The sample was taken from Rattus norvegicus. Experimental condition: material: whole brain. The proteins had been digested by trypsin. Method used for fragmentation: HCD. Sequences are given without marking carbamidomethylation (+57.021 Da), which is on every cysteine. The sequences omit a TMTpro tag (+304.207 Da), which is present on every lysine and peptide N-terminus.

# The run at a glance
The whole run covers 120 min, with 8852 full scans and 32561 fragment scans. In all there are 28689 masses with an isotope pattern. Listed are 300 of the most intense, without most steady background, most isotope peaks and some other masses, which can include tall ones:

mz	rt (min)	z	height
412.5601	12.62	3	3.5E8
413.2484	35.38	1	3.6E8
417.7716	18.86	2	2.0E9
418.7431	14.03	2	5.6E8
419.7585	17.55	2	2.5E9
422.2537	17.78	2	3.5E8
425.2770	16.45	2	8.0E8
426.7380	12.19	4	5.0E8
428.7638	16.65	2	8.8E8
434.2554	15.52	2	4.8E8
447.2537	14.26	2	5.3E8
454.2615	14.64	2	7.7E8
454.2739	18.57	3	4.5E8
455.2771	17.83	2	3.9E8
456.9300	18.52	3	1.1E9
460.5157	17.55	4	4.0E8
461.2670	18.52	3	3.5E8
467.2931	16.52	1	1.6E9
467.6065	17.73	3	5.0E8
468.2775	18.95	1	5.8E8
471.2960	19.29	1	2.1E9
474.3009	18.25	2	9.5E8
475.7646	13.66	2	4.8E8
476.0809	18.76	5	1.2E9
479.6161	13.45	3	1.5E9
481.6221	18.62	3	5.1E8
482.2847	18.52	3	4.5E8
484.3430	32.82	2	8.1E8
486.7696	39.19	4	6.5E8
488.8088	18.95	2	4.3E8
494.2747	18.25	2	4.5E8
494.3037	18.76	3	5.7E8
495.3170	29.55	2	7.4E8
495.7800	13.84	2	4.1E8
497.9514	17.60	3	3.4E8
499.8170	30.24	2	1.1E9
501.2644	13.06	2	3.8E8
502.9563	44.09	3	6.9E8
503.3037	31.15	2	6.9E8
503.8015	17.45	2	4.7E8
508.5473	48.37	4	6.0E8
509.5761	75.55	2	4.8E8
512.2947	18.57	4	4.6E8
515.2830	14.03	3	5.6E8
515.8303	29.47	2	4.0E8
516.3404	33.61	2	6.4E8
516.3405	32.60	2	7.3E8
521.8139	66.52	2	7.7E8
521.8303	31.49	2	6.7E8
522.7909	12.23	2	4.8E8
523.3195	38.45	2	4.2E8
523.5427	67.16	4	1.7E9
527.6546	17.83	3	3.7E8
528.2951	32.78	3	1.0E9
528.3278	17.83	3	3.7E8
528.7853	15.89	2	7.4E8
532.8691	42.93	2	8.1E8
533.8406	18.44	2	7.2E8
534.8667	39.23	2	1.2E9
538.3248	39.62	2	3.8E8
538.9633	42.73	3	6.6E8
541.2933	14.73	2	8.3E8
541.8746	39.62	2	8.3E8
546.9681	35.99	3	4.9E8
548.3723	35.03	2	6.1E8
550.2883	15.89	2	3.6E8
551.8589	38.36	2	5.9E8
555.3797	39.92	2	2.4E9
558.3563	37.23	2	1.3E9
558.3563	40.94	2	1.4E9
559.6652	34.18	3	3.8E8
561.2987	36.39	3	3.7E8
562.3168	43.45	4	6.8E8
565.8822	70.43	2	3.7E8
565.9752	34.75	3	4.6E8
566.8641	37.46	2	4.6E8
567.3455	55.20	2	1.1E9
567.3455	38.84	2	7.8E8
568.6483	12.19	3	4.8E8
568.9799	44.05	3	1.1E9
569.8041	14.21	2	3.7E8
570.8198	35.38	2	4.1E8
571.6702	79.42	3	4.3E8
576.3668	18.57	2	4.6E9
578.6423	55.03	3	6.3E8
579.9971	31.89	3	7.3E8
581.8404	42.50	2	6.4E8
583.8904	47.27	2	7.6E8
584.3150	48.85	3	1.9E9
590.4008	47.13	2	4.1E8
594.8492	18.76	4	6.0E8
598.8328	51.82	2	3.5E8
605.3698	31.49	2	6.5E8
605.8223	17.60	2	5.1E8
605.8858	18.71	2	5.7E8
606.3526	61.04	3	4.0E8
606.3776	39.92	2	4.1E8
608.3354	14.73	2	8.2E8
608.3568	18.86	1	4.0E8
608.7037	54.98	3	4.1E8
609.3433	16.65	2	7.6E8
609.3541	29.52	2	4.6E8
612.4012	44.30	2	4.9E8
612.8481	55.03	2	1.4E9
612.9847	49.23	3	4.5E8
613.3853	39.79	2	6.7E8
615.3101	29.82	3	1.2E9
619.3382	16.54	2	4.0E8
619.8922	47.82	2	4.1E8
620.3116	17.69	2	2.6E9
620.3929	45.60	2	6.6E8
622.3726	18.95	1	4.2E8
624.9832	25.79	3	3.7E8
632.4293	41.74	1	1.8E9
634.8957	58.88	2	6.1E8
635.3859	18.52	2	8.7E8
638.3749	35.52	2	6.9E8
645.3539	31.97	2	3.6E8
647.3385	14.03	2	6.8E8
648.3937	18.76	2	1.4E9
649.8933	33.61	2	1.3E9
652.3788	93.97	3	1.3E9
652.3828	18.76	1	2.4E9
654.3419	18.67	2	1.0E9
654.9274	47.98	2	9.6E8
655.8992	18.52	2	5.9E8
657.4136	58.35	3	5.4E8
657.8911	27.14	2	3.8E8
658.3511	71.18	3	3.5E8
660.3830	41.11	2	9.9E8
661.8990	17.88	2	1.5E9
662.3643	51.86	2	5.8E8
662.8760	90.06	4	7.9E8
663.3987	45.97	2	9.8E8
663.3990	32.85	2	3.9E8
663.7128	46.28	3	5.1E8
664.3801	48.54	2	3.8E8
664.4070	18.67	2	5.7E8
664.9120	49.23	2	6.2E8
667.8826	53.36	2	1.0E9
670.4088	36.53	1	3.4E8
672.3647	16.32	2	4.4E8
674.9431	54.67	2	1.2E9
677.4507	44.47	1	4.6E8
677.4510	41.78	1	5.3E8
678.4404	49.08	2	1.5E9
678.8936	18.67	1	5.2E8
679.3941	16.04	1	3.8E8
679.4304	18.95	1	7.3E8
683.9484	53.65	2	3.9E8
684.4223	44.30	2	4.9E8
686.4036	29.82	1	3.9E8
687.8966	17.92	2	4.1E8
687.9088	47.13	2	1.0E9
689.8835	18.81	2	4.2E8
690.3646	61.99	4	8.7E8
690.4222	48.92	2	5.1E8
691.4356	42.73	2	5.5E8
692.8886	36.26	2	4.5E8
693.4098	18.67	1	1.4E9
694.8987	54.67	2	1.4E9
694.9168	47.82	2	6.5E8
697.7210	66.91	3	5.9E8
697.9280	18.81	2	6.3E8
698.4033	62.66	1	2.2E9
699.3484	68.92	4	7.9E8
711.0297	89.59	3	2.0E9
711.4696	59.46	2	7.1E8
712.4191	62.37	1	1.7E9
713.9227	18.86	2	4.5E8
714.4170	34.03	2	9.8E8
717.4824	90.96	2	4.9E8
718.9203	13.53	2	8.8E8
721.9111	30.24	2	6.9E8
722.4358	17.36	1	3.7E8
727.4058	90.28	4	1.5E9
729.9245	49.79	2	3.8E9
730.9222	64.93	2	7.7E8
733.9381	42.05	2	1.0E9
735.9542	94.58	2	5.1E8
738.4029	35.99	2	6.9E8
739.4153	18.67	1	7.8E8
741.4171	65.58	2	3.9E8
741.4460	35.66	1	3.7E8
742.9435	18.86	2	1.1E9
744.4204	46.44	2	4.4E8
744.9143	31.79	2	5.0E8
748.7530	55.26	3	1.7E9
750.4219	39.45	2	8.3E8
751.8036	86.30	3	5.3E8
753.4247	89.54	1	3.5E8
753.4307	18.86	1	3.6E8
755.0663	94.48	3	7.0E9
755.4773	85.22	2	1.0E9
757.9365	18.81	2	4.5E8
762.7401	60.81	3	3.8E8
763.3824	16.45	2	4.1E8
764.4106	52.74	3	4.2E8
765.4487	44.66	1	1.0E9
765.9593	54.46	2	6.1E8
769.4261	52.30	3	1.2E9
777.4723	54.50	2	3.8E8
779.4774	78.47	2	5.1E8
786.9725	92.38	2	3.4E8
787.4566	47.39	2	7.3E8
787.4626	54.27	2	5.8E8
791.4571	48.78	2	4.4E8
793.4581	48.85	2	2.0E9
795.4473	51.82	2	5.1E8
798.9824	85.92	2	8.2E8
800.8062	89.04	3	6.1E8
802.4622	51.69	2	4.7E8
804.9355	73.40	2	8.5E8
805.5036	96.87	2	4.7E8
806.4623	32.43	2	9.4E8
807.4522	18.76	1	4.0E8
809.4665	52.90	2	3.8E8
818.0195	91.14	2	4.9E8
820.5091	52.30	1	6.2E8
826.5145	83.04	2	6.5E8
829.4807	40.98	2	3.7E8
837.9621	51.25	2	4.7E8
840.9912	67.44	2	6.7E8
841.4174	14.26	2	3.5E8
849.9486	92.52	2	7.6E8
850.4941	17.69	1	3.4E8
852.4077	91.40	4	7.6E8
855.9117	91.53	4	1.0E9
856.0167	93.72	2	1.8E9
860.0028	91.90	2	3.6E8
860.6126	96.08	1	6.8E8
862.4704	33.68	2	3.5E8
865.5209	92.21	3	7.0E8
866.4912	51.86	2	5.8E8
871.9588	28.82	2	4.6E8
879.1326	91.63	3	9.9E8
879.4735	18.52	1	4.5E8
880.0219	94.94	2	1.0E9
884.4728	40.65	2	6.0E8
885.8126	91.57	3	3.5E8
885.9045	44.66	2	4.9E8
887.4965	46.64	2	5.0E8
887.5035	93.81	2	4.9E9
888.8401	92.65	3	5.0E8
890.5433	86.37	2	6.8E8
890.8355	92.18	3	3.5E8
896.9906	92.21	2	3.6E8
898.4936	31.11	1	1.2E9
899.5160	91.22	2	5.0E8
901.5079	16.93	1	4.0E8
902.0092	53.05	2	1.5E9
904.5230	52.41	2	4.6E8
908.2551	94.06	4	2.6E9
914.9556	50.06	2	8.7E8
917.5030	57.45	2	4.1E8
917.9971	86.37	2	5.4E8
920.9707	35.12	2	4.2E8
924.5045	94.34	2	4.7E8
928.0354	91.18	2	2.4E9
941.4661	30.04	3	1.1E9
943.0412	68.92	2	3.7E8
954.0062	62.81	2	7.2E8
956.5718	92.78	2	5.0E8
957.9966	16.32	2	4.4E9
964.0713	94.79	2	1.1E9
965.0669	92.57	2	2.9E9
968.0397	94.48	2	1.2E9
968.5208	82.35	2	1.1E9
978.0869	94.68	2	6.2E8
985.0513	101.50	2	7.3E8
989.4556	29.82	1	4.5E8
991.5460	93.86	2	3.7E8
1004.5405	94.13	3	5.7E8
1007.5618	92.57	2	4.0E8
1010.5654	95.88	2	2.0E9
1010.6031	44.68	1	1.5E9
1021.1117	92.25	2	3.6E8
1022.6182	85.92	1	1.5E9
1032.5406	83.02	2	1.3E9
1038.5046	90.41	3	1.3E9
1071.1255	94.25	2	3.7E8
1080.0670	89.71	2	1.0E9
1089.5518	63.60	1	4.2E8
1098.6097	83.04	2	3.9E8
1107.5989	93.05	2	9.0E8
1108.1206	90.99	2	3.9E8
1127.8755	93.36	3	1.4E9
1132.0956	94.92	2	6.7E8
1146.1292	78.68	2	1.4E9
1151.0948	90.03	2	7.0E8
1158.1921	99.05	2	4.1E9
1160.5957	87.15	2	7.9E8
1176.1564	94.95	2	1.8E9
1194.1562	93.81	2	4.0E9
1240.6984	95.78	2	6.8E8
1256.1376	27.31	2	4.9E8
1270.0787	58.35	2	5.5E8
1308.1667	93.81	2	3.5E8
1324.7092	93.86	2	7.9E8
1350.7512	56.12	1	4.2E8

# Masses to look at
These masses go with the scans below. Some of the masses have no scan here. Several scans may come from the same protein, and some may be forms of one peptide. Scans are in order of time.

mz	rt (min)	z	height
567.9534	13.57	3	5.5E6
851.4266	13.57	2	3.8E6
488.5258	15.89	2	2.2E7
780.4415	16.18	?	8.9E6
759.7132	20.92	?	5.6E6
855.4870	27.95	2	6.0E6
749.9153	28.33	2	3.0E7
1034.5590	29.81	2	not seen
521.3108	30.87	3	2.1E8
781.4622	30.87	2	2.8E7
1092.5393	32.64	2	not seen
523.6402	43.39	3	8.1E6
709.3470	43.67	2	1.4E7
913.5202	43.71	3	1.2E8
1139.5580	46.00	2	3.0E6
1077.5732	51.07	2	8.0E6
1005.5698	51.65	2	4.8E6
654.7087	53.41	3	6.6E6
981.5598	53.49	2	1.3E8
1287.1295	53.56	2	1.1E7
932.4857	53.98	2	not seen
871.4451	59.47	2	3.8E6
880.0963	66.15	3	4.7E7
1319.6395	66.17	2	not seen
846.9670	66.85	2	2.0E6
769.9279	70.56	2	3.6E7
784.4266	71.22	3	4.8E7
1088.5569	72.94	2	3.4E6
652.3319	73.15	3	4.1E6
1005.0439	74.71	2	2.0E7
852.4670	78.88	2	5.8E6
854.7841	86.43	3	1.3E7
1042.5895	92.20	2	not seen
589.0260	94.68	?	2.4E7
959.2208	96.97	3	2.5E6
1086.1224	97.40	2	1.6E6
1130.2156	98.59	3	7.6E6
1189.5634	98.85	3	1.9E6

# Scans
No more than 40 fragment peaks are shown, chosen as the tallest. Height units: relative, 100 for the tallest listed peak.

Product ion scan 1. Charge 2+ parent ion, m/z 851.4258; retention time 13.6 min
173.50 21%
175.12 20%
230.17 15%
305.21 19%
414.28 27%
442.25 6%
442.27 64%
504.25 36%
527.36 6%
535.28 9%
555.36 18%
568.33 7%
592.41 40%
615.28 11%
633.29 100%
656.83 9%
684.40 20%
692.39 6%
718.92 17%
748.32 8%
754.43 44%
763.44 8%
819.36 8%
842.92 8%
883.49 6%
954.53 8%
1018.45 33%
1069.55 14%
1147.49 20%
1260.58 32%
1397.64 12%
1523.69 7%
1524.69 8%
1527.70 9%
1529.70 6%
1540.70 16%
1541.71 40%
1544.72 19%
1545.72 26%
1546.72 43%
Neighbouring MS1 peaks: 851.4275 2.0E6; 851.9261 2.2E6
Peptide: HLEAQADEGGAGSR - 99%
Peaks accounted for: 175.12 y1 | 504.25 y6 | 633.29 y7 | 748.32 y8 | 819.36 y9 | 1018.45 y11 | 1147.49 y12 | 1260.58 y13 | 442.27 b1 | 555.36 b2 | 684.40 b3 | 883.49 b5 | 954.53 b6 | 1069.55 b7 | 535.28 b7 2+ | 656.83 b10 2+ | 615.28 y7-H2O | 414.28 a1 | 527.36 a2 | 842.92 p-NH3 2+ | 305.21 intact tag

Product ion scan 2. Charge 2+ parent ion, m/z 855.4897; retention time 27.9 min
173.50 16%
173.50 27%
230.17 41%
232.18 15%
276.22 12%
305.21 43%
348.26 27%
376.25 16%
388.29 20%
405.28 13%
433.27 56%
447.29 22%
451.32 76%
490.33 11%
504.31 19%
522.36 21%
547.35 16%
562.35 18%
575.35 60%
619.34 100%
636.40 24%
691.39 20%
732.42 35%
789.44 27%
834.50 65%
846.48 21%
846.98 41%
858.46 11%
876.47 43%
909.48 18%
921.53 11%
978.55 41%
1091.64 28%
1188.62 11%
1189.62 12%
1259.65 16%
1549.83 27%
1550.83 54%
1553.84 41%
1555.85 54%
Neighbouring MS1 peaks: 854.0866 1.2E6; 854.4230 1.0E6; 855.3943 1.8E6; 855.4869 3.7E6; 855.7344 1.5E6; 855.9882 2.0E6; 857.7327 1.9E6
Peptide: QADIGSPTNAK - 99%
Peaks accounted for: 451.32 y1 | 522.36 y2 | 636.40 y3 | 834.50 y5 | 921.53 y6 | 978.55 y7 | 1091.64 y8 | 433.27 b1 | 504.31 b2 | 619.34 b3 | 732.42 b4 | 789.44 b5 | 876.47 b6 | 1188.62 b9 | 1259.65 b10 | 858.46 b6-H2O | 405.28 a1 | 846.48 p-H2O 2+ | 846.98 p-NH3 2+ | 305.21 intact tag | 1189.62 b9 M+1

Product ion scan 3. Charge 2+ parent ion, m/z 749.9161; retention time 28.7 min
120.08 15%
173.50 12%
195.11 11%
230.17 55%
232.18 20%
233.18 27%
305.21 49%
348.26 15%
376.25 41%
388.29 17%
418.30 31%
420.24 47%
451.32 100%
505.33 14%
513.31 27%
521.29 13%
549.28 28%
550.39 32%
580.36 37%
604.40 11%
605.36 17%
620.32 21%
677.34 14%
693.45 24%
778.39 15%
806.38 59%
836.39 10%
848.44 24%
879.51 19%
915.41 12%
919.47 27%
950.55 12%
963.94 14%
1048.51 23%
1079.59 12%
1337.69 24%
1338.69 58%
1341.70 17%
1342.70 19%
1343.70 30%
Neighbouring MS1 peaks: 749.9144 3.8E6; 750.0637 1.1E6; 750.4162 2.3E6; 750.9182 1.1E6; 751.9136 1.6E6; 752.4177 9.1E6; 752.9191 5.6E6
Peptide: DEAGEIEK - 99%
Peaks accounted for: 451.32 y1 | 580.36 y2 | 693.45 y3 | 879.51 y5 | 950.55 y6 | 1079.59 y7 | 420.24 b1 | 549.28 b2 | 620.32 b3 | 677.34 b4 | 806.38 b5 | 919.47 b6 | 1048.51 b7 | 521.29 a2 | 778.39 a5 | 305.21 intact tag

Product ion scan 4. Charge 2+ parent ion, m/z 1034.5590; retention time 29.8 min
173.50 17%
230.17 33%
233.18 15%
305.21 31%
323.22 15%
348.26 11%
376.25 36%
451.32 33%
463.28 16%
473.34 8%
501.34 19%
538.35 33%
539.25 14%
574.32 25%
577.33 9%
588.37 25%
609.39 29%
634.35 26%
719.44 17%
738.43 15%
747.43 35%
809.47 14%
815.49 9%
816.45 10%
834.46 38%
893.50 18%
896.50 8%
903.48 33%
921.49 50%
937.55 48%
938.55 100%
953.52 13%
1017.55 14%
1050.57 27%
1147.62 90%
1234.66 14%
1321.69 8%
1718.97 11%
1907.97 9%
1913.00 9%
Peptide: ASGGGLSSPPGSAEASK - 99%
Peaks accounted for: 451.32 y1 | 538.35 y2 | 609.39 y3 | 738.43 y4 | 809.47 y5 | 896.50 y6 | 953.52 y7 | 1050.57 y8 | 1147.62 y9 | 574.32 y9 2+ | 1234.66 y10 | 1321.69 y11 | 376.25 b1 | 463.28 b2 | 577.33 b4 | 634.35 b5 | 747.43 b6 | 834.46 b7 | 921.49 b8 | 816.45 b7-H2O | 903.48 b8-H2O | 348.26 a1 | 719.44 a6 | 893.50 a8 | 539.25 int. PPGSAE | 305.21 intact tag

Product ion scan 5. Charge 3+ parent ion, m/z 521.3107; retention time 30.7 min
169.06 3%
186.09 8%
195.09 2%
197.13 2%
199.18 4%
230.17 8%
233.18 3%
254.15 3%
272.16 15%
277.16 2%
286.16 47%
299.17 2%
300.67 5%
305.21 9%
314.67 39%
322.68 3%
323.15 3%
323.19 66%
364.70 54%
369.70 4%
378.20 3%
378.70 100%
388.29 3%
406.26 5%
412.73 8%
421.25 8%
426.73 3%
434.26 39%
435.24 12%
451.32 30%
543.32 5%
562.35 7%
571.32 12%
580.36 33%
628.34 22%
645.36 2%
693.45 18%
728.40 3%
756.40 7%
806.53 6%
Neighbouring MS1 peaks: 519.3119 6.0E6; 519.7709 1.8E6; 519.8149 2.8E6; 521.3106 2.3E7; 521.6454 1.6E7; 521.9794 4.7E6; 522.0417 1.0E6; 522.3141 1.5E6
Peptide: EHGQLLEK - 99%
Peaks accounted for: 451.32 y1 | 580.36 y2 | 693.45 y3 | 806.53 y4 | 434.26 b1 | 571.32 b2 | 286.16 b2 2+ | 628.34 b3 | 314.67 b3 2+ | 756.40 b4 | 378.70 b4 2+ | 435.24 b5 2+ | 562.35 y2-H2O | 277.16 b2-H2O 2+ | 369.70 b4-H2O 2+ | 426.73 b5-NH3 2+ | 406.26 a1 | 543.32 a2 | 728.40 a4 | 186.09 int. GQ | 195.09 int. HG | 299.17 int. GQL | 323.15 int. HGQ | 305.21 intact tag

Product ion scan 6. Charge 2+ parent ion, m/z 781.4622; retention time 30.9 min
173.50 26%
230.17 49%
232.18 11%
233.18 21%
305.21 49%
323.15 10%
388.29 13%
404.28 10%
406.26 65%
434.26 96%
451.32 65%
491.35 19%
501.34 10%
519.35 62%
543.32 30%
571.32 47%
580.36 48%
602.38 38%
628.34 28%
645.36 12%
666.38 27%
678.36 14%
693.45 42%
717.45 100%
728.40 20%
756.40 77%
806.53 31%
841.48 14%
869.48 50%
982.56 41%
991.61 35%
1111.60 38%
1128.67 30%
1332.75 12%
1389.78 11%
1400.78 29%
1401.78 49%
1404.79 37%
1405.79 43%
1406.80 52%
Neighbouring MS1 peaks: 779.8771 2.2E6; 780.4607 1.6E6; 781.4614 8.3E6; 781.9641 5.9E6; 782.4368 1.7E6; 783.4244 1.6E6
The same neutral mass as scan 5, in a different charge state and at about the same time. The peaks in common include that scan's b1, b2, b3, b4, y1, y2, y3 and y4.
Peptide: EHGQLLEK - 99%
Peaks accounted for: 451.32 y1 | 580.36 y2 | 693.45 y3 | 806.53 y4 | 991.61 y6 | 1128.67 y7 | 434.26 b1 | 571.32 b2 | 628.34 b3 | 756.40 b4 | 869.48 b5 | 982.56 b6 | 1111.60 b7 | 406.26 a1 | 543.32 a2 | 728.40 a4 | 841.48 a5 | 323.15 int. HGQ | 305.21 intact tag

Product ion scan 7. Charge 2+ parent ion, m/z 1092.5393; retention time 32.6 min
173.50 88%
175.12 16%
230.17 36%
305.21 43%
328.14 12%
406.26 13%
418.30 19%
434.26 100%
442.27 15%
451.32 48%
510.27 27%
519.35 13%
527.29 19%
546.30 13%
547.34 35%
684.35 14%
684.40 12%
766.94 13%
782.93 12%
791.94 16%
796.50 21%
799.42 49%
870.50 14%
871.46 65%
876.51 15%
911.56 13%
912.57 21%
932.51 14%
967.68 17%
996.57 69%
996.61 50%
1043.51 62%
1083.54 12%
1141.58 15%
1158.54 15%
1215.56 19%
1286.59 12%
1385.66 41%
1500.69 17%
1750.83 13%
Peptide: EIHDVAGDGDSLGSPGPTR - 90%
Peaks accounted for: 175.12 y1 | 527.29 y5 | 871.46 y9 | 1043.51 y11 | 1158.54 y12 | 1215.56 y13 | 1286.59 y14 | 1385.66 y15 | 1500.69 y16 | 1750.83 y18 | 434.26 b1 | 547.34 b2 | 684.40 b3 | 799.42 b4 | 1141.58 b8 | 510.27 y5-NH3 | 406.26 a1 | 519.35 a2 | 1083.54 p-H2O 2+ | 305.21 intact tag

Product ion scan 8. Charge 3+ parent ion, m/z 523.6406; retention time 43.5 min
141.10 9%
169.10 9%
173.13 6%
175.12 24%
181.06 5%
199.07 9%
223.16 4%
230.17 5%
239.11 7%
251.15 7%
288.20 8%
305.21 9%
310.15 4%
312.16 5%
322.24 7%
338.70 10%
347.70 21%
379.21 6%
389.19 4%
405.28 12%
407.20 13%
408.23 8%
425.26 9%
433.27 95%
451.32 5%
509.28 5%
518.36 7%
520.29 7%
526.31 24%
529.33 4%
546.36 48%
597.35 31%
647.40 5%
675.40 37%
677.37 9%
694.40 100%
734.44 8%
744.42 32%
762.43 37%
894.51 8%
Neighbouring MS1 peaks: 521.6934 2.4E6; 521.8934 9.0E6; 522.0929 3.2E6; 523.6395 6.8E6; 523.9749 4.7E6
Peptide: QLESLPATHIR - 99%
Peaks accounted for: 175.12 y1 | 288.20 y2 | 425.26 y3 | 526.31 y4 | 597.35 y5 | 694.40 y6 | 347.70 y6 2+ | 894.51 y8 | 433.27 b1 | 546.36 b2 | 675.40 b3 | 762.43 b4 | 408.23 y3-NH3 | 509.28 y4-NH3 | 677.37 y6-NH3 | 338.70 y6-H2O 2+ | 529.33 b2-NH3 | 744.42 b4-H2O | 405.28 a1 | 518.36 a2 | 647.40 a3 | 734.44 a4 | 141.10 int. PA-CO | 169.10 int. PA | 223.16 int. HI-CO | 239.11 int. TH | 251.15 int. HI | 310.15 int. ATH | 407.20 int. PATH | 520.29 int. PATHI | 305.21 intact tag

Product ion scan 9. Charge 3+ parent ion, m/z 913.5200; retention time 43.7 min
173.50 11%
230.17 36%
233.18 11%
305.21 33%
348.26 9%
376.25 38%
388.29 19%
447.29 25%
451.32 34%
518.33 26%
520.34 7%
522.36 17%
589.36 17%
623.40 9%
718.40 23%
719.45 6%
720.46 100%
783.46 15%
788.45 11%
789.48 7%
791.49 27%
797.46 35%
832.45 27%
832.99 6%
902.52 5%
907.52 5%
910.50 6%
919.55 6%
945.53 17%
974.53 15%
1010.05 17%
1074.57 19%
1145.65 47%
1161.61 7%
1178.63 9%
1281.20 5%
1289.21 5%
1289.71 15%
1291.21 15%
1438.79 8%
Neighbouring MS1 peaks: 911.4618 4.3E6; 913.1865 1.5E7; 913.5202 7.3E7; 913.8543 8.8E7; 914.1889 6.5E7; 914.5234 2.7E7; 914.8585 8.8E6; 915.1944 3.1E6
Peptide: AAAAENLESKPEQAPTAK - 99%
Peaks accounted for: 451.32 y1 | 522.36 y2 | 623.40 y3 | 720.46 y4 | 791.49 y5 | 919.55 y6 | 1145.65 y8 | 789.48 y9 2+ | 832.99 y10 2+ | 376.25 b1 | 447.29 b2 | 518.33 b3 | 589.36 b4 | 718.40 b5 | 832.45 b6 | 945.53 b7 | 1074.57 b8 | 1161.61 b9 | 797.46 b10 2+ | 910.50 b12 2+ | 974.53 b13 2+ | 1010.05 b14 2+ | 902.52 y6-NH3 | 788.45 b10-H2O 2+ | 348.26 a1 | 907.52 p-H2O 3+ | 520.34 int. SK | 305.21 intact tag

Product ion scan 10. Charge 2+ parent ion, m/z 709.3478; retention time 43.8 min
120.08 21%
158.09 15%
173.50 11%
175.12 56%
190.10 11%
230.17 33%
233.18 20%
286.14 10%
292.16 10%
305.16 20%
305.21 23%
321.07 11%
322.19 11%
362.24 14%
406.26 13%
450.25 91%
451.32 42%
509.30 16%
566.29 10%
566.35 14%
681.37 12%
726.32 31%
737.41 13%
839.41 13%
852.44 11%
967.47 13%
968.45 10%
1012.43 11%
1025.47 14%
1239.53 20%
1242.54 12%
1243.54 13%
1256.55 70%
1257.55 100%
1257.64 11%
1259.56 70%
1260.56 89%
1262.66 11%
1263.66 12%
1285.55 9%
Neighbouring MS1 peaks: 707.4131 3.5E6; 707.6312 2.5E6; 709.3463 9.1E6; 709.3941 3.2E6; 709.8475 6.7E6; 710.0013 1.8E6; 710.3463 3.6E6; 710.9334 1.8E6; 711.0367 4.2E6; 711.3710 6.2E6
Peptide: TCCLEGAFR - 99%
Peaks accounted for: 175.12 y1 | 322.19 y2 | 450.25 y4 | 1012.43 y8 | 406.26 b1 | 566.29 b2 | 726.32 b3 | 839.41 b4 | 968.45 b5 | 1025.47 b6 | 158.09 y1-NH3 | 305.16 y2-NH3 | 120.08 imm(F) | 305.21 intact tag

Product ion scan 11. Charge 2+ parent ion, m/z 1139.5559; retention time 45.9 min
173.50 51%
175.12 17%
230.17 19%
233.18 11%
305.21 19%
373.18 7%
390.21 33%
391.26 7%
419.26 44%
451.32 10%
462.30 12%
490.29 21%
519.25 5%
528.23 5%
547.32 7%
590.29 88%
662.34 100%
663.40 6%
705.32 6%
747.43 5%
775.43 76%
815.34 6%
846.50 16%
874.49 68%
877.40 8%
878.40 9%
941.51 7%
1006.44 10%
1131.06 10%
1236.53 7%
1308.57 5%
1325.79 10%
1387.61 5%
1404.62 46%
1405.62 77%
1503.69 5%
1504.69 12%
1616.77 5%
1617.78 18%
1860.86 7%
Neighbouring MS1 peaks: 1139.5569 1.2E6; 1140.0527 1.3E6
Peptide: NAGDLVPATEETADAESGAR - 99%
Peaks accounted for: 175.12 y1 | 390.21 y4 | 519.25 y5 | 590.29 y6 | 705.32 y7 | 877.40 y9 | 1006.44 y10 | 1236.53 y12 | 1404.62 y14 | 1503.69 y15 | 1616.77 y16 | 419.26 b1 | 490.29 b2 | 547.32 b3 | 662.34 b4 | 775.43 b5 | 874.49 b6 | 373.18 y4-NH3 | 391.26 a1 | 462.30 a2 | 747.43 a5 | 846.50 a6 | 1131.06 p-NH3 2+ | 528.23 int. PATEE | 305.21 intact tag | 1405.62 y14 M+1

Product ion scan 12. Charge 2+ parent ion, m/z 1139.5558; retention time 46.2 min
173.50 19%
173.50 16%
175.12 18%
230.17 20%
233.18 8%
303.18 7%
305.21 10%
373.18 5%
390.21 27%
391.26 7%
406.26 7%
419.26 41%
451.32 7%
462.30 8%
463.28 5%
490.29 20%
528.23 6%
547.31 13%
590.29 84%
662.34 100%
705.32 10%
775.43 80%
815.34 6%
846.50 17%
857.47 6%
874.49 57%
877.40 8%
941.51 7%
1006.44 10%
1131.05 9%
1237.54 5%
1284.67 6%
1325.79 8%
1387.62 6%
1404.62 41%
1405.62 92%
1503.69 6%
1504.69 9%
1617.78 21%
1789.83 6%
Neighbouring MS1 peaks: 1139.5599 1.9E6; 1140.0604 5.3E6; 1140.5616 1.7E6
Same precursor as scan 11 and at about the same time. The peaks in common include that scan's y1, y4, y6, y7, y9, y10, y14 and y15.
Peptide: NAGDLVPATEETADAESGAR - 99%
Peaks accounted for: 175.12 y1 | 303.18 y3 | 390.21 y4 | 590.29 y6 | 705.32 y7 | 877.40 y9 | 1006.44 y10 | 1404.62 y14 | 1503.69 y15 | 419.26 b1 | 490.29 b2 | 547.31 b3 | 662.34 b4 | 775.43 b5 | 874.49 b6 | 373.18 y4-NH3 | 857.47 b6-NH3 | 391.26 a1 | 462.30 a2 | 846.50 a6 | 1131.05 p-NH3 2+ | 528.23 int. PATEE | 305.21 intact tag | 1504.69 y15 M+1

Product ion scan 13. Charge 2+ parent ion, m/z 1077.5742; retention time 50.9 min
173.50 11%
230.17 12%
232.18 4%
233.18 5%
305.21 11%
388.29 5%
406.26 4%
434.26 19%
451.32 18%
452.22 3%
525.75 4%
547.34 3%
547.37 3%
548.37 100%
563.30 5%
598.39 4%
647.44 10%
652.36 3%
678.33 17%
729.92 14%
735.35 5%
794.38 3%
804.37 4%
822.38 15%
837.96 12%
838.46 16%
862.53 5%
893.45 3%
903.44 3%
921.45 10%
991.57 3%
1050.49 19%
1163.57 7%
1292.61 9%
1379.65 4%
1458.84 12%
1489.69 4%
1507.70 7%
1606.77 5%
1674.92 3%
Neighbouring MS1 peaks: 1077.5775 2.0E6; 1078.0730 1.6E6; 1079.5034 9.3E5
Peptide: EEDGSVELESQVPK - 99%
Peaks accounted for: 451.32 y1 | 548.37 y2 | 647.44 y3 | 862.53 y5 | 991.57 y6 | 434.26 b1 | 563.30 b2 | 678.33 b3 | 735.35 b4 | 822.38 b5 | 921.45 b6 | 1050.49 b7 | 1163.57 b8 | 1292.61 b9 | 1379.65 b10 | 1507.70 b11 | 1606.77 b12 | 804.37 b5-H2O | 903.44 b6-H2O | 1489.69 b11-H2O | 406.26 a1 | 794.38 a5 | 893.45 a6 | 305.21 intact tag

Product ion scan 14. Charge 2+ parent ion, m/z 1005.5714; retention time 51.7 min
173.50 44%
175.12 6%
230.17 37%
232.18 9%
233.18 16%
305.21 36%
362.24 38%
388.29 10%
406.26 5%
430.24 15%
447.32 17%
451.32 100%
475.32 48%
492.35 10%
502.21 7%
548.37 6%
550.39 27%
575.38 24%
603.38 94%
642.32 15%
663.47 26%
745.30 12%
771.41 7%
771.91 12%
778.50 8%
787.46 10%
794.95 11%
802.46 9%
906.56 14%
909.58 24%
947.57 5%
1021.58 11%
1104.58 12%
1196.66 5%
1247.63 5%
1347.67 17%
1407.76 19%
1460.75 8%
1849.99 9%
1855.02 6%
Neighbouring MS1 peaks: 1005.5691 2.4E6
Peptide: GLQPSTTDQDLVK - 99%
Peaks accounted for: 451.32 y1 | 550.39 y2 | 663.47 y3 | 778.50 y4 | 906.56 y5 | 1021.58 y6 | 1407.76 y10 | 362.24 b1 | 475.32 b2 | 603.38 b3 | 787.46 b5 | 1104.58 b8 | 1347.67 b10 | 1460.75 b11 | 447.32 a2 | 575.38 a3 | 502.21 int. PSTTD | 305.21 intact tag

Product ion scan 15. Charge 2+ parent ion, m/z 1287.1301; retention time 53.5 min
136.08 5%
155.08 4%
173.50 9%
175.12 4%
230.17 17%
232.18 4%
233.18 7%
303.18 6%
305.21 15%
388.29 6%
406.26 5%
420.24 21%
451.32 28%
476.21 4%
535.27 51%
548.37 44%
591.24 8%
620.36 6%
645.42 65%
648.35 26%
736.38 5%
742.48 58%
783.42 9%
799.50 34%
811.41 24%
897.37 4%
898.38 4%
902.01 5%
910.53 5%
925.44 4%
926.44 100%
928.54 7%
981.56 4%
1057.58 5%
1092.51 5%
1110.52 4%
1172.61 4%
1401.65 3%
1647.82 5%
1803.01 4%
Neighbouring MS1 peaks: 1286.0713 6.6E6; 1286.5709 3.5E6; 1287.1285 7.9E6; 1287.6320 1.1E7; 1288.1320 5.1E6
Peptide: DDLYDPSYQDEEGPPPK - 99%
Peaks accounted for: 451.32 y1 | 548.37 y2 | 645.42 y3 | 742.48 y4 | 799.50 y5 | 928.54 y6 | 1057.58 y7 | 1172.61 y8 | 1647.82 y12 | 420.24 b1 | 535.27 b2 | 648.35 b3 | 811.41 b4 | 926.44 b5 | 1110.52 b7 | 1401.65 b9 | 910.53 y6-H2O | 1092.51 b7-H2O | 620.36 a3 | 783.42 a4 | 155.08 int. GP | 476.21 int. PSYQ | 591.24 int. PSYQD | 136.08 imm(Y) | 305.21 intact tag

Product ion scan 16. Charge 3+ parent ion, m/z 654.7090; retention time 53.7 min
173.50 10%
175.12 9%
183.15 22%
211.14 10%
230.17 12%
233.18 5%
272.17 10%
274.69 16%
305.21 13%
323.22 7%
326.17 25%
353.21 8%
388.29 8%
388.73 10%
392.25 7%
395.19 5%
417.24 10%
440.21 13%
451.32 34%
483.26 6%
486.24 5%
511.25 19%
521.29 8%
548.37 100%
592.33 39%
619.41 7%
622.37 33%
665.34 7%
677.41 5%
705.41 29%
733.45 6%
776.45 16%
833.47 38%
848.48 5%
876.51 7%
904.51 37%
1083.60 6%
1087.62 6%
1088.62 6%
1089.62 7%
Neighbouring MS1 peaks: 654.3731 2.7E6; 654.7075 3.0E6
Peptide: SEALAGAPLDNAPK - 99%
Peaks accounted for: 451.32 y1 | 548.37 y2 | 274.69 y2 2+ | 619.41 y3 | 733.45 y4 | 848.48 y5 | 392.25 b1 | 521.29 b2 | 592.33 b3 | 705.41 b4 | 776.45 b5 | 833.47 b6 | 904.51 b7 | 677.41 a4 | 876.51 a7 | 183.15 int. PL-CO | 211.14 int. PL | 326.17 int. PLD | 440.21 int. PLDN | 511.25 int. PLDNA | 305.21 intact tag

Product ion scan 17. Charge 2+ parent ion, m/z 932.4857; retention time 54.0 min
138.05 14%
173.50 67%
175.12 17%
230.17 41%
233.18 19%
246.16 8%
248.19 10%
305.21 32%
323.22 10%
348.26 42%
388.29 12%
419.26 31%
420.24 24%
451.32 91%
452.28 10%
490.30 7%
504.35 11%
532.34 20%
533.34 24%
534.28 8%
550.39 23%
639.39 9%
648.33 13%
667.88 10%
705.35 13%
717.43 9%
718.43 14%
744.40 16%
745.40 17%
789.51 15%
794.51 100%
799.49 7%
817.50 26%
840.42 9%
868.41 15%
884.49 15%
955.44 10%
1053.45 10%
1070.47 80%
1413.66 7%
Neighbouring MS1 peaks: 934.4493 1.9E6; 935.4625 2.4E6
Peptide: DNNGYSDPFVK - 99%
Peaks accounted for: 451.32 y1 | 550.39 y2 | 794.51 y4 | 420.24 b1 | 534.28 b2 | 648.33 b3 | 705.35 b4 | 868.41 b5 | 955.44 b6 | 1070.47 b7 | 1413.66 b10 | 1053.45 b7-NH3 | 840.42 a5 | 305.21 intact tag

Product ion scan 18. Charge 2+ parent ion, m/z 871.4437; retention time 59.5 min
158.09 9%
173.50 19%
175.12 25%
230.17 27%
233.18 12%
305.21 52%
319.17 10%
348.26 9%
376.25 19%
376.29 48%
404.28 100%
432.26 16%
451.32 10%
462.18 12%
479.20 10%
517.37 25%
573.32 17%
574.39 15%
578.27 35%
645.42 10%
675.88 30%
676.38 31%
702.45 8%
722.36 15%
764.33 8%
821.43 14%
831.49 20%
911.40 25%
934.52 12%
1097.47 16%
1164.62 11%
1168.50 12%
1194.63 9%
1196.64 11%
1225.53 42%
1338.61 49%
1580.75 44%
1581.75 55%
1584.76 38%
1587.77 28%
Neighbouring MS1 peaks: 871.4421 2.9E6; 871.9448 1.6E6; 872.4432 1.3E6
Peptide: VIGAGEFGEVCSGR - 99%
Peaks accounted for: 175.12 y1 | 319.17 y3 | 479.20 y4 | 578.27 y5 | 764.33 y7 | 911.40 y8 | 1097.47 y10 | 1168.50 y11 | 1225.53 y12 | 1338.61 y13 | 404.28 b1 | 517.37 b2 | 574.39 b3 | 645.42 b4 | 702.45 b5 | 831.49 b6 | 1164.62 b9 | 158.09 y1-NH3 | 462.18 y4-NH3 | 376.29 a1 | 305.21 intact tag

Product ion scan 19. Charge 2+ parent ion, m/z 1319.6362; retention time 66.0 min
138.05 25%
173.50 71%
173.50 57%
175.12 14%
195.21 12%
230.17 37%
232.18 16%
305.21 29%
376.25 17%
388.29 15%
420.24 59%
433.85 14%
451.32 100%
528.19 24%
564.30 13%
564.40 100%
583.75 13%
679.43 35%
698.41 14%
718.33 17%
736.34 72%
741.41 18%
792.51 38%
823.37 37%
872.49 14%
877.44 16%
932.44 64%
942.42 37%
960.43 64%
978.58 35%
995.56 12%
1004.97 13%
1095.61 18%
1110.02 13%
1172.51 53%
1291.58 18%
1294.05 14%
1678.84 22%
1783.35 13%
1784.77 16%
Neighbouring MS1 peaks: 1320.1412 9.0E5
Peptide: DGSGDSHPDFPEDADIDLK - 99%
Peaks accounted for: 451.32 y1 | 564.40 y2 | 679.43 y3 | 792.51 y4 | 978.58 y6 | 1678.84 y12 | 1110.02 y18 2+ | 420.24 b1 | 564.30 b3 | 736.34 b5 | 823.37 b6 | 960.43 b7 | 1172.51 b9 | 718.33 b5-H2O | 942.42 b7-H2O | 932.44 a7 | 528.19 int. PEDAD | 305.21 intact tag

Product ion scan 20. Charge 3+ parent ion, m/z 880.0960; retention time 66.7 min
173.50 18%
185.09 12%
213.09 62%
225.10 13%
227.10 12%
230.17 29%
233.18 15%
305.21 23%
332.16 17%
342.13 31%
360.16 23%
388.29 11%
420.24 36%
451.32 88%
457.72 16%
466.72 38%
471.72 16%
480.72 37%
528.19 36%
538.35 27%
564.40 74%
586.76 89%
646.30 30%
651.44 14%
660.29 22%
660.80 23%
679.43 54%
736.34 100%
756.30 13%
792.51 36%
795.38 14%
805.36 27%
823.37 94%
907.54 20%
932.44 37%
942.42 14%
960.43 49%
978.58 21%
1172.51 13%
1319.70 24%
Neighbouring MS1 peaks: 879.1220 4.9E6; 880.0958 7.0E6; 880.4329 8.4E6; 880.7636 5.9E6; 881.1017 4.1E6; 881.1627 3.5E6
The same neutral mass as scan 19, at another charge. Shared peaks include that scan's b6, b7, b9, y1, y2, y3, y4 and y6.
Peptide: DGSGDSHPDFPEDADIDLK - 99%
Peaks accounted for: 451.32 y1 | 564.40 y2 | 679.43 y3 | 792.51 y4 | 907.54 y5 | 978.58 y6 | 1319.70 y9 | 420.24 b1 | 736.34 b5 | 823.37 b6 | 960.43 b7 | 480.72 b7 2+ | 1172.51 b9 | 586.76 b9 2+ | 660.29 b10 2+ | 805.36 b6-H2O | 942.42 b7-H2O | 471.72 b7-H2O 2+ | 795.38 a6 | 932.44 a7 | 185.09 int. PD-CO | 213.09 int. PD | 225.10 int. SH | 227.10 int. PE | 342.13 int. PED | 360.16 int. PDF | 528.19 int. PEDAD | 305.21 intact tag | 660.80 b10 2+ M+1

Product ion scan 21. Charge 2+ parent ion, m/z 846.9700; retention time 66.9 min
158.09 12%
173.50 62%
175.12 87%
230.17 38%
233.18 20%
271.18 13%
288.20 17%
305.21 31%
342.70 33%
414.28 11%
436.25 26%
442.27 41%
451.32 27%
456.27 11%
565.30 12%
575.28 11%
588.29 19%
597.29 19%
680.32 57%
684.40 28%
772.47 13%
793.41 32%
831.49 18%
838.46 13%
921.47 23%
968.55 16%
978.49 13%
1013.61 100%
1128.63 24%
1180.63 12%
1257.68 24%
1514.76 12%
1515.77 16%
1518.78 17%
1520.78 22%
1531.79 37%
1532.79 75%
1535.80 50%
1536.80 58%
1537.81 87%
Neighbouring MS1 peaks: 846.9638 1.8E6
Peptide: MEDLQGNTLVIR - 99%
Peaks accounted for: 175.12 y1 | 288.20 y2 | 772.47 y7 | 1013.61 y9 | 1128.63 y10 | 1257.68 y11 | 436.25 b1 | 565.30 b2 | 680.32 b3 | 793.41 b4 | 921.47 b5 | 978.49 b6 | 158.09 y1-NH3 | 271.18 y2-NH3 | 838.46 p-NH3 2+ | 305.21 intact tag

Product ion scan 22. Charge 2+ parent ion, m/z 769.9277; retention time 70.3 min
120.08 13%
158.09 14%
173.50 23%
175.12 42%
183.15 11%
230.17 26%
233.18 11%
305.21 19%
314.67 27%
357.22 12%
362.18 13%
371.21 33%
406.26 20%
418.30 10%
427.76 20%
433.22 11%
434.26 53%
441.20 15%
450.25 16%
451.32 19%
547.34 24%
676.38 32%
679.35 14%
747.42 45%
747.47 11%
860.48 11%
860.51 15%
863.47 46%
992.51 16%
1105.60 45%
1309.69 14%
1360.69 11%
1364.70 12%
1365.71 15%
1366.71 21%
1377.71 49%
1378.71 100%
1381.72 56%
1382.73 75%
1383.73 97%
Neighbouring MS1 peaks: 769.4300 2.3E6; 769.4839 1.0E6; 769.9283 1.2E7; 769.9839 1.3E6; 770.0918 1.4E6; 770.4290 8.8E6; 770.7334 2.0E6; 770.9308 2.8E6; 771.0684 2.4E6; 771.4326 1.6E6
Peptide: EIEAITQAGFR - 99%
Peaks accounted for: 175.12 y1 | 450.25 y4 | 679.35 y6 | 863.47 y8 | 992.51 y9 | 1105.60 y10 | 434.26 b1 | 547.34 b2 | 676.38 b3 | 747.42 b4 | 860.51 b5 | 158.09 y1-NH3 | 362.18 y3-NH3 | 433.22 y4-NH3 | 406.26 a1 | 120.08 imm(F) | 305.21 intact tag

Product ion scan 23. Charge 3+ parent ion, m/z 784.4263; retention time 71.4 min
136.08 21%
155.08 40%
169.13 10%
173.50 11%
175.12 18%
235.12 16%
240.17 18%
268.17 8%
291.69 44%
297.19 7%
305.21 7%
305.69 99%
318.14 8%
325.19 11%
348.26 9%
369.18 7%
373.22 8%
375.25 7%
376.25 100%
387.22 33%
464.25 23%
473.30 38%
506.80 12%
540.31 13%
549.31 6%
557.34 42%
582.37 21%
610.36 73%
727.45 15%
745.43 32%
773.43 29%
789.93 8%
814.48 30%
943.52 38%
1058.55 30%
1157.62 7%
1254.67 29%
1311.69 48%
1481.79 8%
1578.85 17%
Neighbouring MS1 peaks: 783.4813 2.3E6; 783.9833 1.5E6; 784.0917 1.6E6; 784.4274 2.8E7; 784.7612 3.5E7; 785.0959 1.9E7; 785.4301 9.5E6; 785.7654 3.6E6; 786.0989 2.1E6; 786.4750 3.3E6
Peptide: APHYPGIGPVDESGIPTAIR - 99%
Peaks accounted for: 175.12 y1 | 557.34 y5 | 727.45 y7 | 814.48 y8 | 943.52 y9 | 1058.55 y10 | 1157.62 y11 | 1254.67 y12 | 1311.69 y13 | 1481.79 y15 | 1578.85 y16 | 789.93 y16 2+ | 376.25 b1 | 473.30 b2 | 610.36 b3 | 305.69 b3 2+ | 773.43 b4 | 387.22 b4 2+ | 464.25 b6 2+ | 549.31 b8 2+ | 540.31 y5-NH3 | 348.26 a1 | 582.37 a3 | 745.43 a4 | 155.08 int. PG | 235.12 int. PH | 268.17 int. PGI | 318.14 int. YPG | 325.19 int. PGIG | 369.18 int. GPVD | 136.08 imm(Y) | 305.21 intact tag

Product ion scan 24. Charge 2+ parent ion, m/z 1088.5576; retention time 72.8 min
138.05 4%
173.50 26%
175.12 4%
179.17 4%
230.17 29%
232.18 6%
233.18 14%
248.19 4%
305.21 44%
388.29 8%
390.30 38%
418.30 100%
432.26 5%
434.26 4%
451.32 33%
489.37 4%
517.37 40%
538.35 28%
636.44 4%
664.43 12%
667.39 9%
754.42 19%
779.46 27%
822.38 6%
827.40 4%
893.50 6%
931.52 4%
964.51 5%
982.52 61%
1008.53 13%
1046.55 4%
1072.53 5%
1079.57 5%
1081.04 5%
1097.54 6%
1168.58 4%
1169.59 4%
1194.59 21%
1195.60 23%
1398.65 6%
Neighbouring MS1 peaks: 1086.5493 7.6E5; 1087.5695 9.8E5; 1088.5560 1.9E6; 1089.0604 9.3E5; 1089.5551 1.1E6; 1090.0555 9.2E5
Peptide: IVFDNDADPMSESK - 99%
Peaks accounted for: 451.32 y1 | 538.35 y2 | 667.39 y3 | 754.42 y4 | 982.52 y6 | 1097.54 y7 | 1168.58 y8 | 418.30 b1 | 517.37 b2 | 664.43 b3 | 779.46 b4 | 893.50 b5 | 1008.53 b6 | 1079.57 b7 | 1194.59 b8 | 964.51 y6-H2O | 390.30 a1 | 489.37 a2 | 636.44 a3 | 305.21 intact tag | 1169.59 y8 M+1 | 1195.60 b8 M+1

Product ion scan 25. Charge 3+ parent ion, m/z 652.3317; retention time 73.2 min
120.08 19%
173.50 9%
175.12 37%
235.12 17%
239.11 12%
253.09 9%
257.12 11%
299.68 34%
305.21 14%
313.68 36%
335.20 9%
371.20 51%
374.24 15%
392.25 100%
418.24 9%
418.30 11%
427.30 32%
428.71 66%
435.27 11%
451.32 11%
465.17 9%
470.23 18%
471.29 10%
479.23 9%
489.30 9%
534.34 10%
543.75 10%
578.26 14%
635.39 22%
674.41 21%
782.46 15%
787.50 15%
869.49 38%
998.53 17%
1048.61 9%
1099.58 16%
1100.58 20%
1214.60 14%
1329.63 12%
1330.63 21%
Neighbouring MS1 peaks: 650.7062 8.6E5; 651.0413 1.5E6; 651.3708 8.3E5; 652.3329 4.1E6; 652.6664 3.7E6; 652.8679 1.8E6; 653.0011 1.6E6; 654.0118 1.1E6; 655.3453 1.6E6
Peptide: SPHDDTESFTVFLR - 99%
Peaks accounted for: 175.12 y1 | 435.27 y3 | 534.34 y4 | 635.39 y5 | 782.46 y6 | 869.49 y7 | 998.53 y8 | 1099.58 y9 | 1214.60 y10 | 1329.63 y11 | 392.25 b1 | 489.30 b2 | 313.68 b3 2+ | 371.20 b4 2+ | 428.71 b5 2+ | 479.23 b6 2+ | 543.75 b7 2+ | 418.24 y3-NH3 | 471.29 b2-H2O | 470.23 b6-H2O 2+ | 578.26 b8-H2O 2+ | 235.12 int. PH | 253.09 int. HD | 465.17 int. PHDD | 120.08 imm(F) | 305.21 intact tag | 1100.58 y9 M+1

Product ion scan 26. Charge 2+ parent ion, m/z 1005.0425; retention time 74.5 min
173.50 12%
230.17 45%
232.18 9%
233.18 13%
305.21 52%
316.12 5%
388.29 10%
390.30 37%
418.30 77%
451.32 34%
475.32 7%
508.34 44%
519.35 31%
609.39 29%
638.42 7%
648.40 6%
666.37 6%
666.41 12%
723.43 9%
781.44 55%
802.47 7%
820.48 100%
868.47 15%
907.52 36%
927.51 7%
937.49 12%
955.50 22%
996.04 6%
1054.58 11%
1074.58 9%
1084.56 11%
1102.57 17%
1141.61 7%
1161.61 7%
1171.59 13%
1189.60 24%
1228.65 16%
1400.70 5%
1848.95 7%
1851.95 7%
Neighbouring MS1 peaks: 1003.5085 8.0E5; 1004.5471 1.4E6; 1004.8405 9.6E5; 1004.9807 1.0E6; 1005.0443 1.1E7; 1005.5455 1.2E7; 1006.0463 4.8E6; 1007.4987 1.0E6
Peptide: LTFDSSFSPNTGK - 99%
Peaks accounted for: 451.32 y1 | 508.34 y2 | 609.39 y3 | 723.43 y4 | 820.48 y5 | 907.52 y6 | 1054.58 y7 | 1141.61 y8 | 1228.65 y9 | 418.30 b1 | 519.35 b2 | 666.41 b3 | 781.44 b4 | 868.47 b5 | 955.50 b6 | 1102.57 b7 | 1189.60 b8 | 1400.70 b10 | 802.47 y5-H2O | 648.40 b3-H2O | 937.49 b6-H2O | 1084.56 b7-H2O | 1171.59 b8-H2O | 390.30 a1 | 638.42 a3 | 927.51 a6 | 1074.58 a7 | 1161.61 a8 | 996.04 p-H2O 2+ | 305.21 intact tag

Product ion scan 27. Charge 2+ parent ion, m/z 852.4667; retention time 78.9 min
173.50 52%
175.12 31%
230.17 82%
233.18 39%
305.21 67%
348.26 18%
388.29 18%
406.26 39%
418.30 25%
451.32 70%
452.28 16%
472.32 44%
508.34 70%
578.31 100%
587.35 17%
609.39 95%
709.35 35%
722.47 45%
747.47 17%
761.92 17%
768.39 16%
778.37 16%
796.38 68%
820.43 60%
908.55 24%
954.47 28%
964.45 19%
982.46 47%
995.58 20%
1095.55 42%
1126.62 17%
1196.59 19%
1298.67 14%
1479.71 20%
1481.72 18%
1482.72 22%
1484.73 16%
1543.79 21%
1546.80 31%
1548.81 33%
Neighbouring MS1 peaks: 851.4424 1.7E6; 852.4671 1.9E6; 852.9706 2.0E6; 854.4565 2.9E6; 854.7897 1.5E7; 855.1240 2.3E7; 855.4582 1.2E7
Peptide: TGDMSWLTGK - 99%
Peaks accounted for: 451.32 y1 | 508.34 y2 | 609.39 y3 | 722.47 y4 | 908.55 y5 | 995.58 y6 | 1126.62 y7 | 1298.67 y9 | 406.26 b1 | 578.31 b3 | 709.35 b4 | 796.38 b5 | 982.46 b6 | 1095.55 b7 | 1196.59 b8 | 778.37 b5-H2O | 964.45 b6-H2O | 768.39 a5 | 954.47 a6 | 305.21 intact tag

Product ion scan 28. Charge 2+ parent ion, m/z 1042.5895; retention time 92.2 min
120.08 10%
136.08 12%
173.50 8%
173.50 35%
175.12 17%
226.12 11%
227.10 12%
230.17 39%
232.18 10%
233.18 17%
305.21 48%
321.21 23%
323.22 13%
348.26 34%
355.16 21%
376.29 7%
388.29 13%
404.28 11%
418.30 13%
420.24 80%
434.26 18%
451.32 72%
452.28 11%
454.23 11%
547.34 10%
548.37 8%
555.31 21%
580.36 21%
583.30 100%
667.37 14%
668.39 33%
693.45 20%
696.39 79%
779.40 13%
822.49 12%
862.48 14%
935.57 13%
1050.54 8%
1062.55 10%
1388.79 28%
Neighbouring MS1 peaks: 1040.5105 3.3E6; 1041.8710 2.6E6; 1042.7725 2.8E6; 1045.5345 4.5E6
Peptide: DYIPGAEVLELEK - 99%
Peaks accounted for: 451.32 y1 | 580.36 y2 | 693.45 y3 | 822.49 y4 | 935.57 y5 | 1388.79 y10 | 420.24 b1 | 583.30 b2 | 696.39 b3 | 1050.54 b7 | 555.31 a2 | 668.39 a3 | 226.12 int. PGA | 355.16 int. PGAE | 454.23 int. PGAEV | 136.08 imm(Y) | 305.21 intact tag

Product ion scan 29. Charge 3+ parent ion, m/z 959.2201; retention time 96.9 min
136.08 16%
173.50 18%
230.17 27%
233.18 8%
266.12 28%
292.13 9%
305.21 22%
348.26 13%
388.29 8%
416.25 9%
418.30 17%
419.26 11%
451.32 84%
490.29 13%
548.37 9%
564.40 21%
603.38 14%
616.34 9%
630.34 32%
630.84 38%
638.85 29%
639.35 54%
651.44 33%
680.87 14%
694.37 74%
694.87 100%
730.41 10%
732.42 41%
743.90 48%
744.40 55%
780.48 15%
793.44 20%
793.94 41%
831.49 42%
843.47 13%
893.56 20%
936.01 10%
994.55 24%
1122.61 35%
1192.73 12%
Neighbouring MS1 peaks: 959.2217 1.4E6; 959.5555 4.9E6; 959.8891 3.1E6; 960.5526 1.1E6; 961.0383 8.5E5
Peptide: NALEVYQHQVVVANILESIK - 99%
Peaks accounted for: 451.32 y1 | 564.40 y2 | 651.44 y3 | 780.48 y4 | 893.56 y5 | 419.26 b1 | 490.29 b2 | 603.38 b3 | 732.42 b4 | 831.49 b5 | 994.55 b6 | 1122.61 b7 | 630.34 b8 2+ | 694.37 b9 2+ | 743.90 b10 2+ | 793.44 b11 2+ | 266.12 int. QH | 292.13 int. YQ | 136.08 imm(Y) | 305.21 intact tag | 630.84 b8 2+ M+1 | 694.87 b9 2+ M+1 | 744.40 b10 2+ M+1

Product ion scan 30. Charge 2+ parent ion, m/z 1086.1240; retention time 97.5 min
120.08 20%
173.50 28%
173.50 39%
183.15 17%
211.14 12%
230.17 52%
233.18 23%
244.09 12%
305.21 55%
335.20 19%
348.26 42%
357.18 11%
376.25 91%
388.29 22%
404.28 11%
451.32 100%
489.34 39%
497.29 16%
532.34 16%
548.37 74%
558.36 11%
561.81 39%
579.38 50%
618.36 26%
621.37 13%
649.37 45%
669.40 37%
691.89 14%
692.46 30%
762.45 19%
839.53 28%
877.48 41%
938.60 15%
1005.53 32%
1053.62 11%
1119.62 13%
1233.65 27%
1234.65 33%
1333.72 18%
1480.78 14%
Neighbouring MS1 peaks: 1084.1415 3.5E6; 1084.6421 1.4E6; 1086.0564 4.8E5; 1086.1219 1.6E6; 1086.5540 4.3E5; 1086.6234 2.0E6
Peptide: ALCIDQLDVFLQK - 99%
Peaks accounted for: 451.32 y1 | 579.38 y2 | 692.46 y3 | 839.53 y4 | 938.60 y5 | 1053.62 y6 | 376.25 b1 | 489.34 b2 | 649.37 b3 | 762.45 b4 | 877.48 b5 | 1005.53 b6 | 1233.65 b8 | 348.26 a1 | 621.37 a3 | 244.09 int. DQ | 357.18 int. IDQ | 120.08 imm(F) | 305.21 intact tag | 1234.65 b8 M+1

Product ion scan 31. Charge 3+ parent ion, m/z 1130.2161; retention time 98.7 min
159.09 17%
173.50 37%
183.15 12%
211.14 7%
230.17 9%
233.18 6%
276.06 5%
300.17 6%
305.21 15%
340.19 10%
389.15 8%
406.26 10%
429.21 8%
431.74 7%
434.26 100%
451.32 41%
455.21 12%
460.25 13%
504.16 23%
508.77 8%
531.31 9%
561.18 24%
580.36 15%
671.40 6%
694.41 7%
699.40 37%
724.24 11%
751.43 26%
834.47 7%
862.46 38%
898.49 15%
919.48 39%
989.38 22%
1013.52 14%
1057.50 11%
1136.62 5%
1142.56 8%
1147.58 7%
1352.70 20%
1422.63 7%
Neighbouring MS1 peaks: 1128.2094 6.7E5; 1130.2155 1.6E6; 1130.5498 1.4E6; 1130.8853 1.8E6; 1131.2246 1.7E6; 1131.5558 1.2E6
Peptide: EPPAYGPMCDILWSDPLEDFGNEK - 99%
Peaks accounted for: 451.32 y1 | 580.36 y2 | 694.41 y3 | 751.43 y4 | 898.49 y5 | 1013.52 y6 | 1142.56 y7 | 1352.70 y9 | 434.26 b1 | 531.31 b2 | 699.40 b4 | 862.46 b5 | 919.48 b6 | 1147.58 b8 | 1422.63 b10 | 406.26 a1 | 671.40 a4 | 834.47 a5 | 183.15 int. PL-CO | 211.14 int. PL | 276.06 int. CD | 300.17 int. LW | 340.19 int. PLE | 389.15 int. CDI | 429.21 int. PPAY | 455.21 int. DPLE | 504.16 int. PMCD | 159.09 imm(W) | 305.21 intact tag

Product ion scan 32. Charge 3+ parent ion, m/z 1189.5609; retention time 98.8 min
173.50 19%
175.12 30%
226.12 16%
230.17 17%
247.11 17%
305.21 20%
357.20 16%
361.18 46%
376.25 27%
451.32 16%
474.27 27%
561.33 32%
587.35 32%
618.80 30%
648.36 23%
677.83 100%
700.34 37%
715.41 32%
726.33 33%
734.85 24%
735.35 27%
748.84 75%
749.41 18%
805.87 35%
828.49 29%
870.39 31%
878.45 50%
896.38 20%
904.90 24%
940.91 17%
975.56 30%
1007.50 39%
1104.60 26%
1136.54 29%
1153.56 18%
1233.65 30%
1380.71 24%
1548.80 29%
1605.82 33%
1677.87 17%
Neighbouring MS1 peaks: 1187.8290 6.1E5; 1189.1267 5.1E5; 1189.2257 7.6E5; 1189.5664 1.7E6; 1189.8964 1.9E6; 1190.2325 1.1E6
Peptide: AGQSTEEEM[Oxidation]YNNESAGPAFEEFLQLLGER - 99%
Peaks accounted for: 175.12 y1 | 361.18 y3 | 474.27 y4 | 587.35 y5 | 715.41 y6 | 828.49 y7 | 975.56 y8 | 1104.60 y9 | 1233.65 y10 | 1380.71 y11 | 1548.80 y13 | 1605.82 y14 | 376.25 b1 | 561.33 b3 | 648.36 b4 | 749.41 b5 | 878.45 b6 | 1007.50 b7 | 1136.54 b8 | 226.12 int. AGP | 305.21 intact tag

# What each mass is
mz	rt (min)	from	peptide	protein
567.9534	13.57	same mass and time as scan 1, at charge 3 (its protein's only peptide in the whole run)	HLEAQADEGGAGSR	Ano8 (rests on one peptide)
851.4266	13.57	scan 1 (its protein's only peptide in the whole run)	HLEAQADEGGAGSR	Ano8 (rests on one peptide)
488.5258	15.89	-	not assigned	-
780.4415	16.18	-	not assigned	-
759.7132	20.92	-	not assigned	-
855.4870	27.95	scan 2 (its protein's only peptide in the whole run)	QADIGSPTNAK	Synpo2 (rests on one peptide)
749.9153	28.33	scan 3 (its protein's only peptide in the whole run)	DEAGEIEK	Synm (rests on one peptide)
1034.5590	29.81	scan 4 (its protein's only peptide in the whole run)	ASGGGLSSPPGSAEASK	Bin2 (rests on one peptide)
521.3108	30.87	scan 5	EHGQLLEK	Xpo1
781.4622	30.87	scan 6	EHGQLLEK	Xpo1
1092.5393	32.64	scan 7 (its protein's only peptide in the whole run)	EIHDVAGDGDSLGSPGPTR	Cep170b (rests on one peptide)
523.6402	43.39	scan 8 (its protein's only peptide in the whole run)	QLESLPATHIR	Mta1 (rests on one peptide)
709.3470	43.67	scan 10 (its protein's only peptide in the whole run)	TCCLEGAFR	Cacng3 (rests on one peptide)
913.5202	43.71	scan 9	AAAAENLESKPEQAPTAK	Pclo
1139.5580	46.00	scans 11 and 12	NAGDLVPATEETADAESGAR	Cdkn2aip
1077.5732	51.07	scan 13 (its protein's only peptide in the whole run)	EEDGSVELESQVPK	Ark2n (rests on one peptide)
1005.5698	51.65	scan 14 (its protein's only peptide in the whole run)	GLQPSTTDQDLVK	Rbms2 (rests on one peptide)
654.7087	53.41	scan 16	SEALAGAPLDNAPK	Mrpl12
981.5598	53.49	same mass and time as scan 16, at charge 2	SEALAGAPLDNAPK	Mrpl12
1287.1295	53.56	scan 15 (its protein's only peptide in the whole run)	DDLYDPSYQDEEGPPPK	Scd2 (rests on one peptide)
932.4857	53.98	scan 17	DNNGYSDPFVK	Pclo
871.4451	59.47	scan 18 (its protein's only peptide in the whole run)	VIGAGEFGEVCSGR	Epha5 (or a close relative) (rests on one peptide)
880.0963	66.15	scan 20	DGSGDSHPDFPEDADIDLK	Ppid
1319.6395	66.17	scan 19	DGSGDSHPDFPEDADIDLK	Ppid
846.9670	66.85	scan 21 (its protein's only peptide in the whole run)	MEDLQGNTLVIR	Shank2 (rests on one peptide)
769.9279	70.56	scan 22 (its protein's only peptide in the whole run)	EIEAITQAGFR	Hexa (rests on one peptide)
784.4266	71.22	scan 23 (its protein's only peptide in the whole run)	APHYPGIGPVDESGIPTAIR	Sorbs2 (rests on one peptide)
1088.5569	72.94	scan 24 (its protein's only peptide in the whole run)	IVFDNDADPMSESK	Itga6 (rests on one peptide)
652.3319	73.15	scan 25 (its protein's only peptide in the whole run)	SPHDDTESFTVFLR	Slc30a9 (rests on one peptide)
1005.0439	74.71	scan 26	LTFDSSFSPNTGK	Vdac1
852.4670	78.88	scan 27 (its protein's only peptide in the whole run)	TGDMSWLTGK	Aifm3 (rests on one peptide)
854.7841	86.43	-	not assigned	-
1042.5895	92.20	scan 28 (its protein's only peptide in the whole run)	DYIPGAEVLELEK	Sdad1 (rests on one peptide)
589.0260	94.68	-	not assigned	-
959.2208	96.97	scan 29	NALEVYQHQVVVANILESIK	Ppcs
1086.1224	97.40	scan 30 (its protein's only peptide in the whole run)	ALCIDQLDVFLQK	Rbm26 (rests on one peptide)
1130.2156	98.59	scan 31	EPPAYGPMCDILWSDPLEDFGNEK	Ppp3ca
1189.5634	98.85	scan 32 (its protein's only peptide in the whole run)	AGQSTEEEM[Oxidation]YNNESAGPAFEEFLQLLGER	Sipa1l1 (rests on one peptide)

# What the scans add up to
- Scans 9 and 17: 2 peptides of Protein piccolo (Pclo, Q9JKS6). These scans cover residues 953-970 and 4668-4678 of its 5085 residues.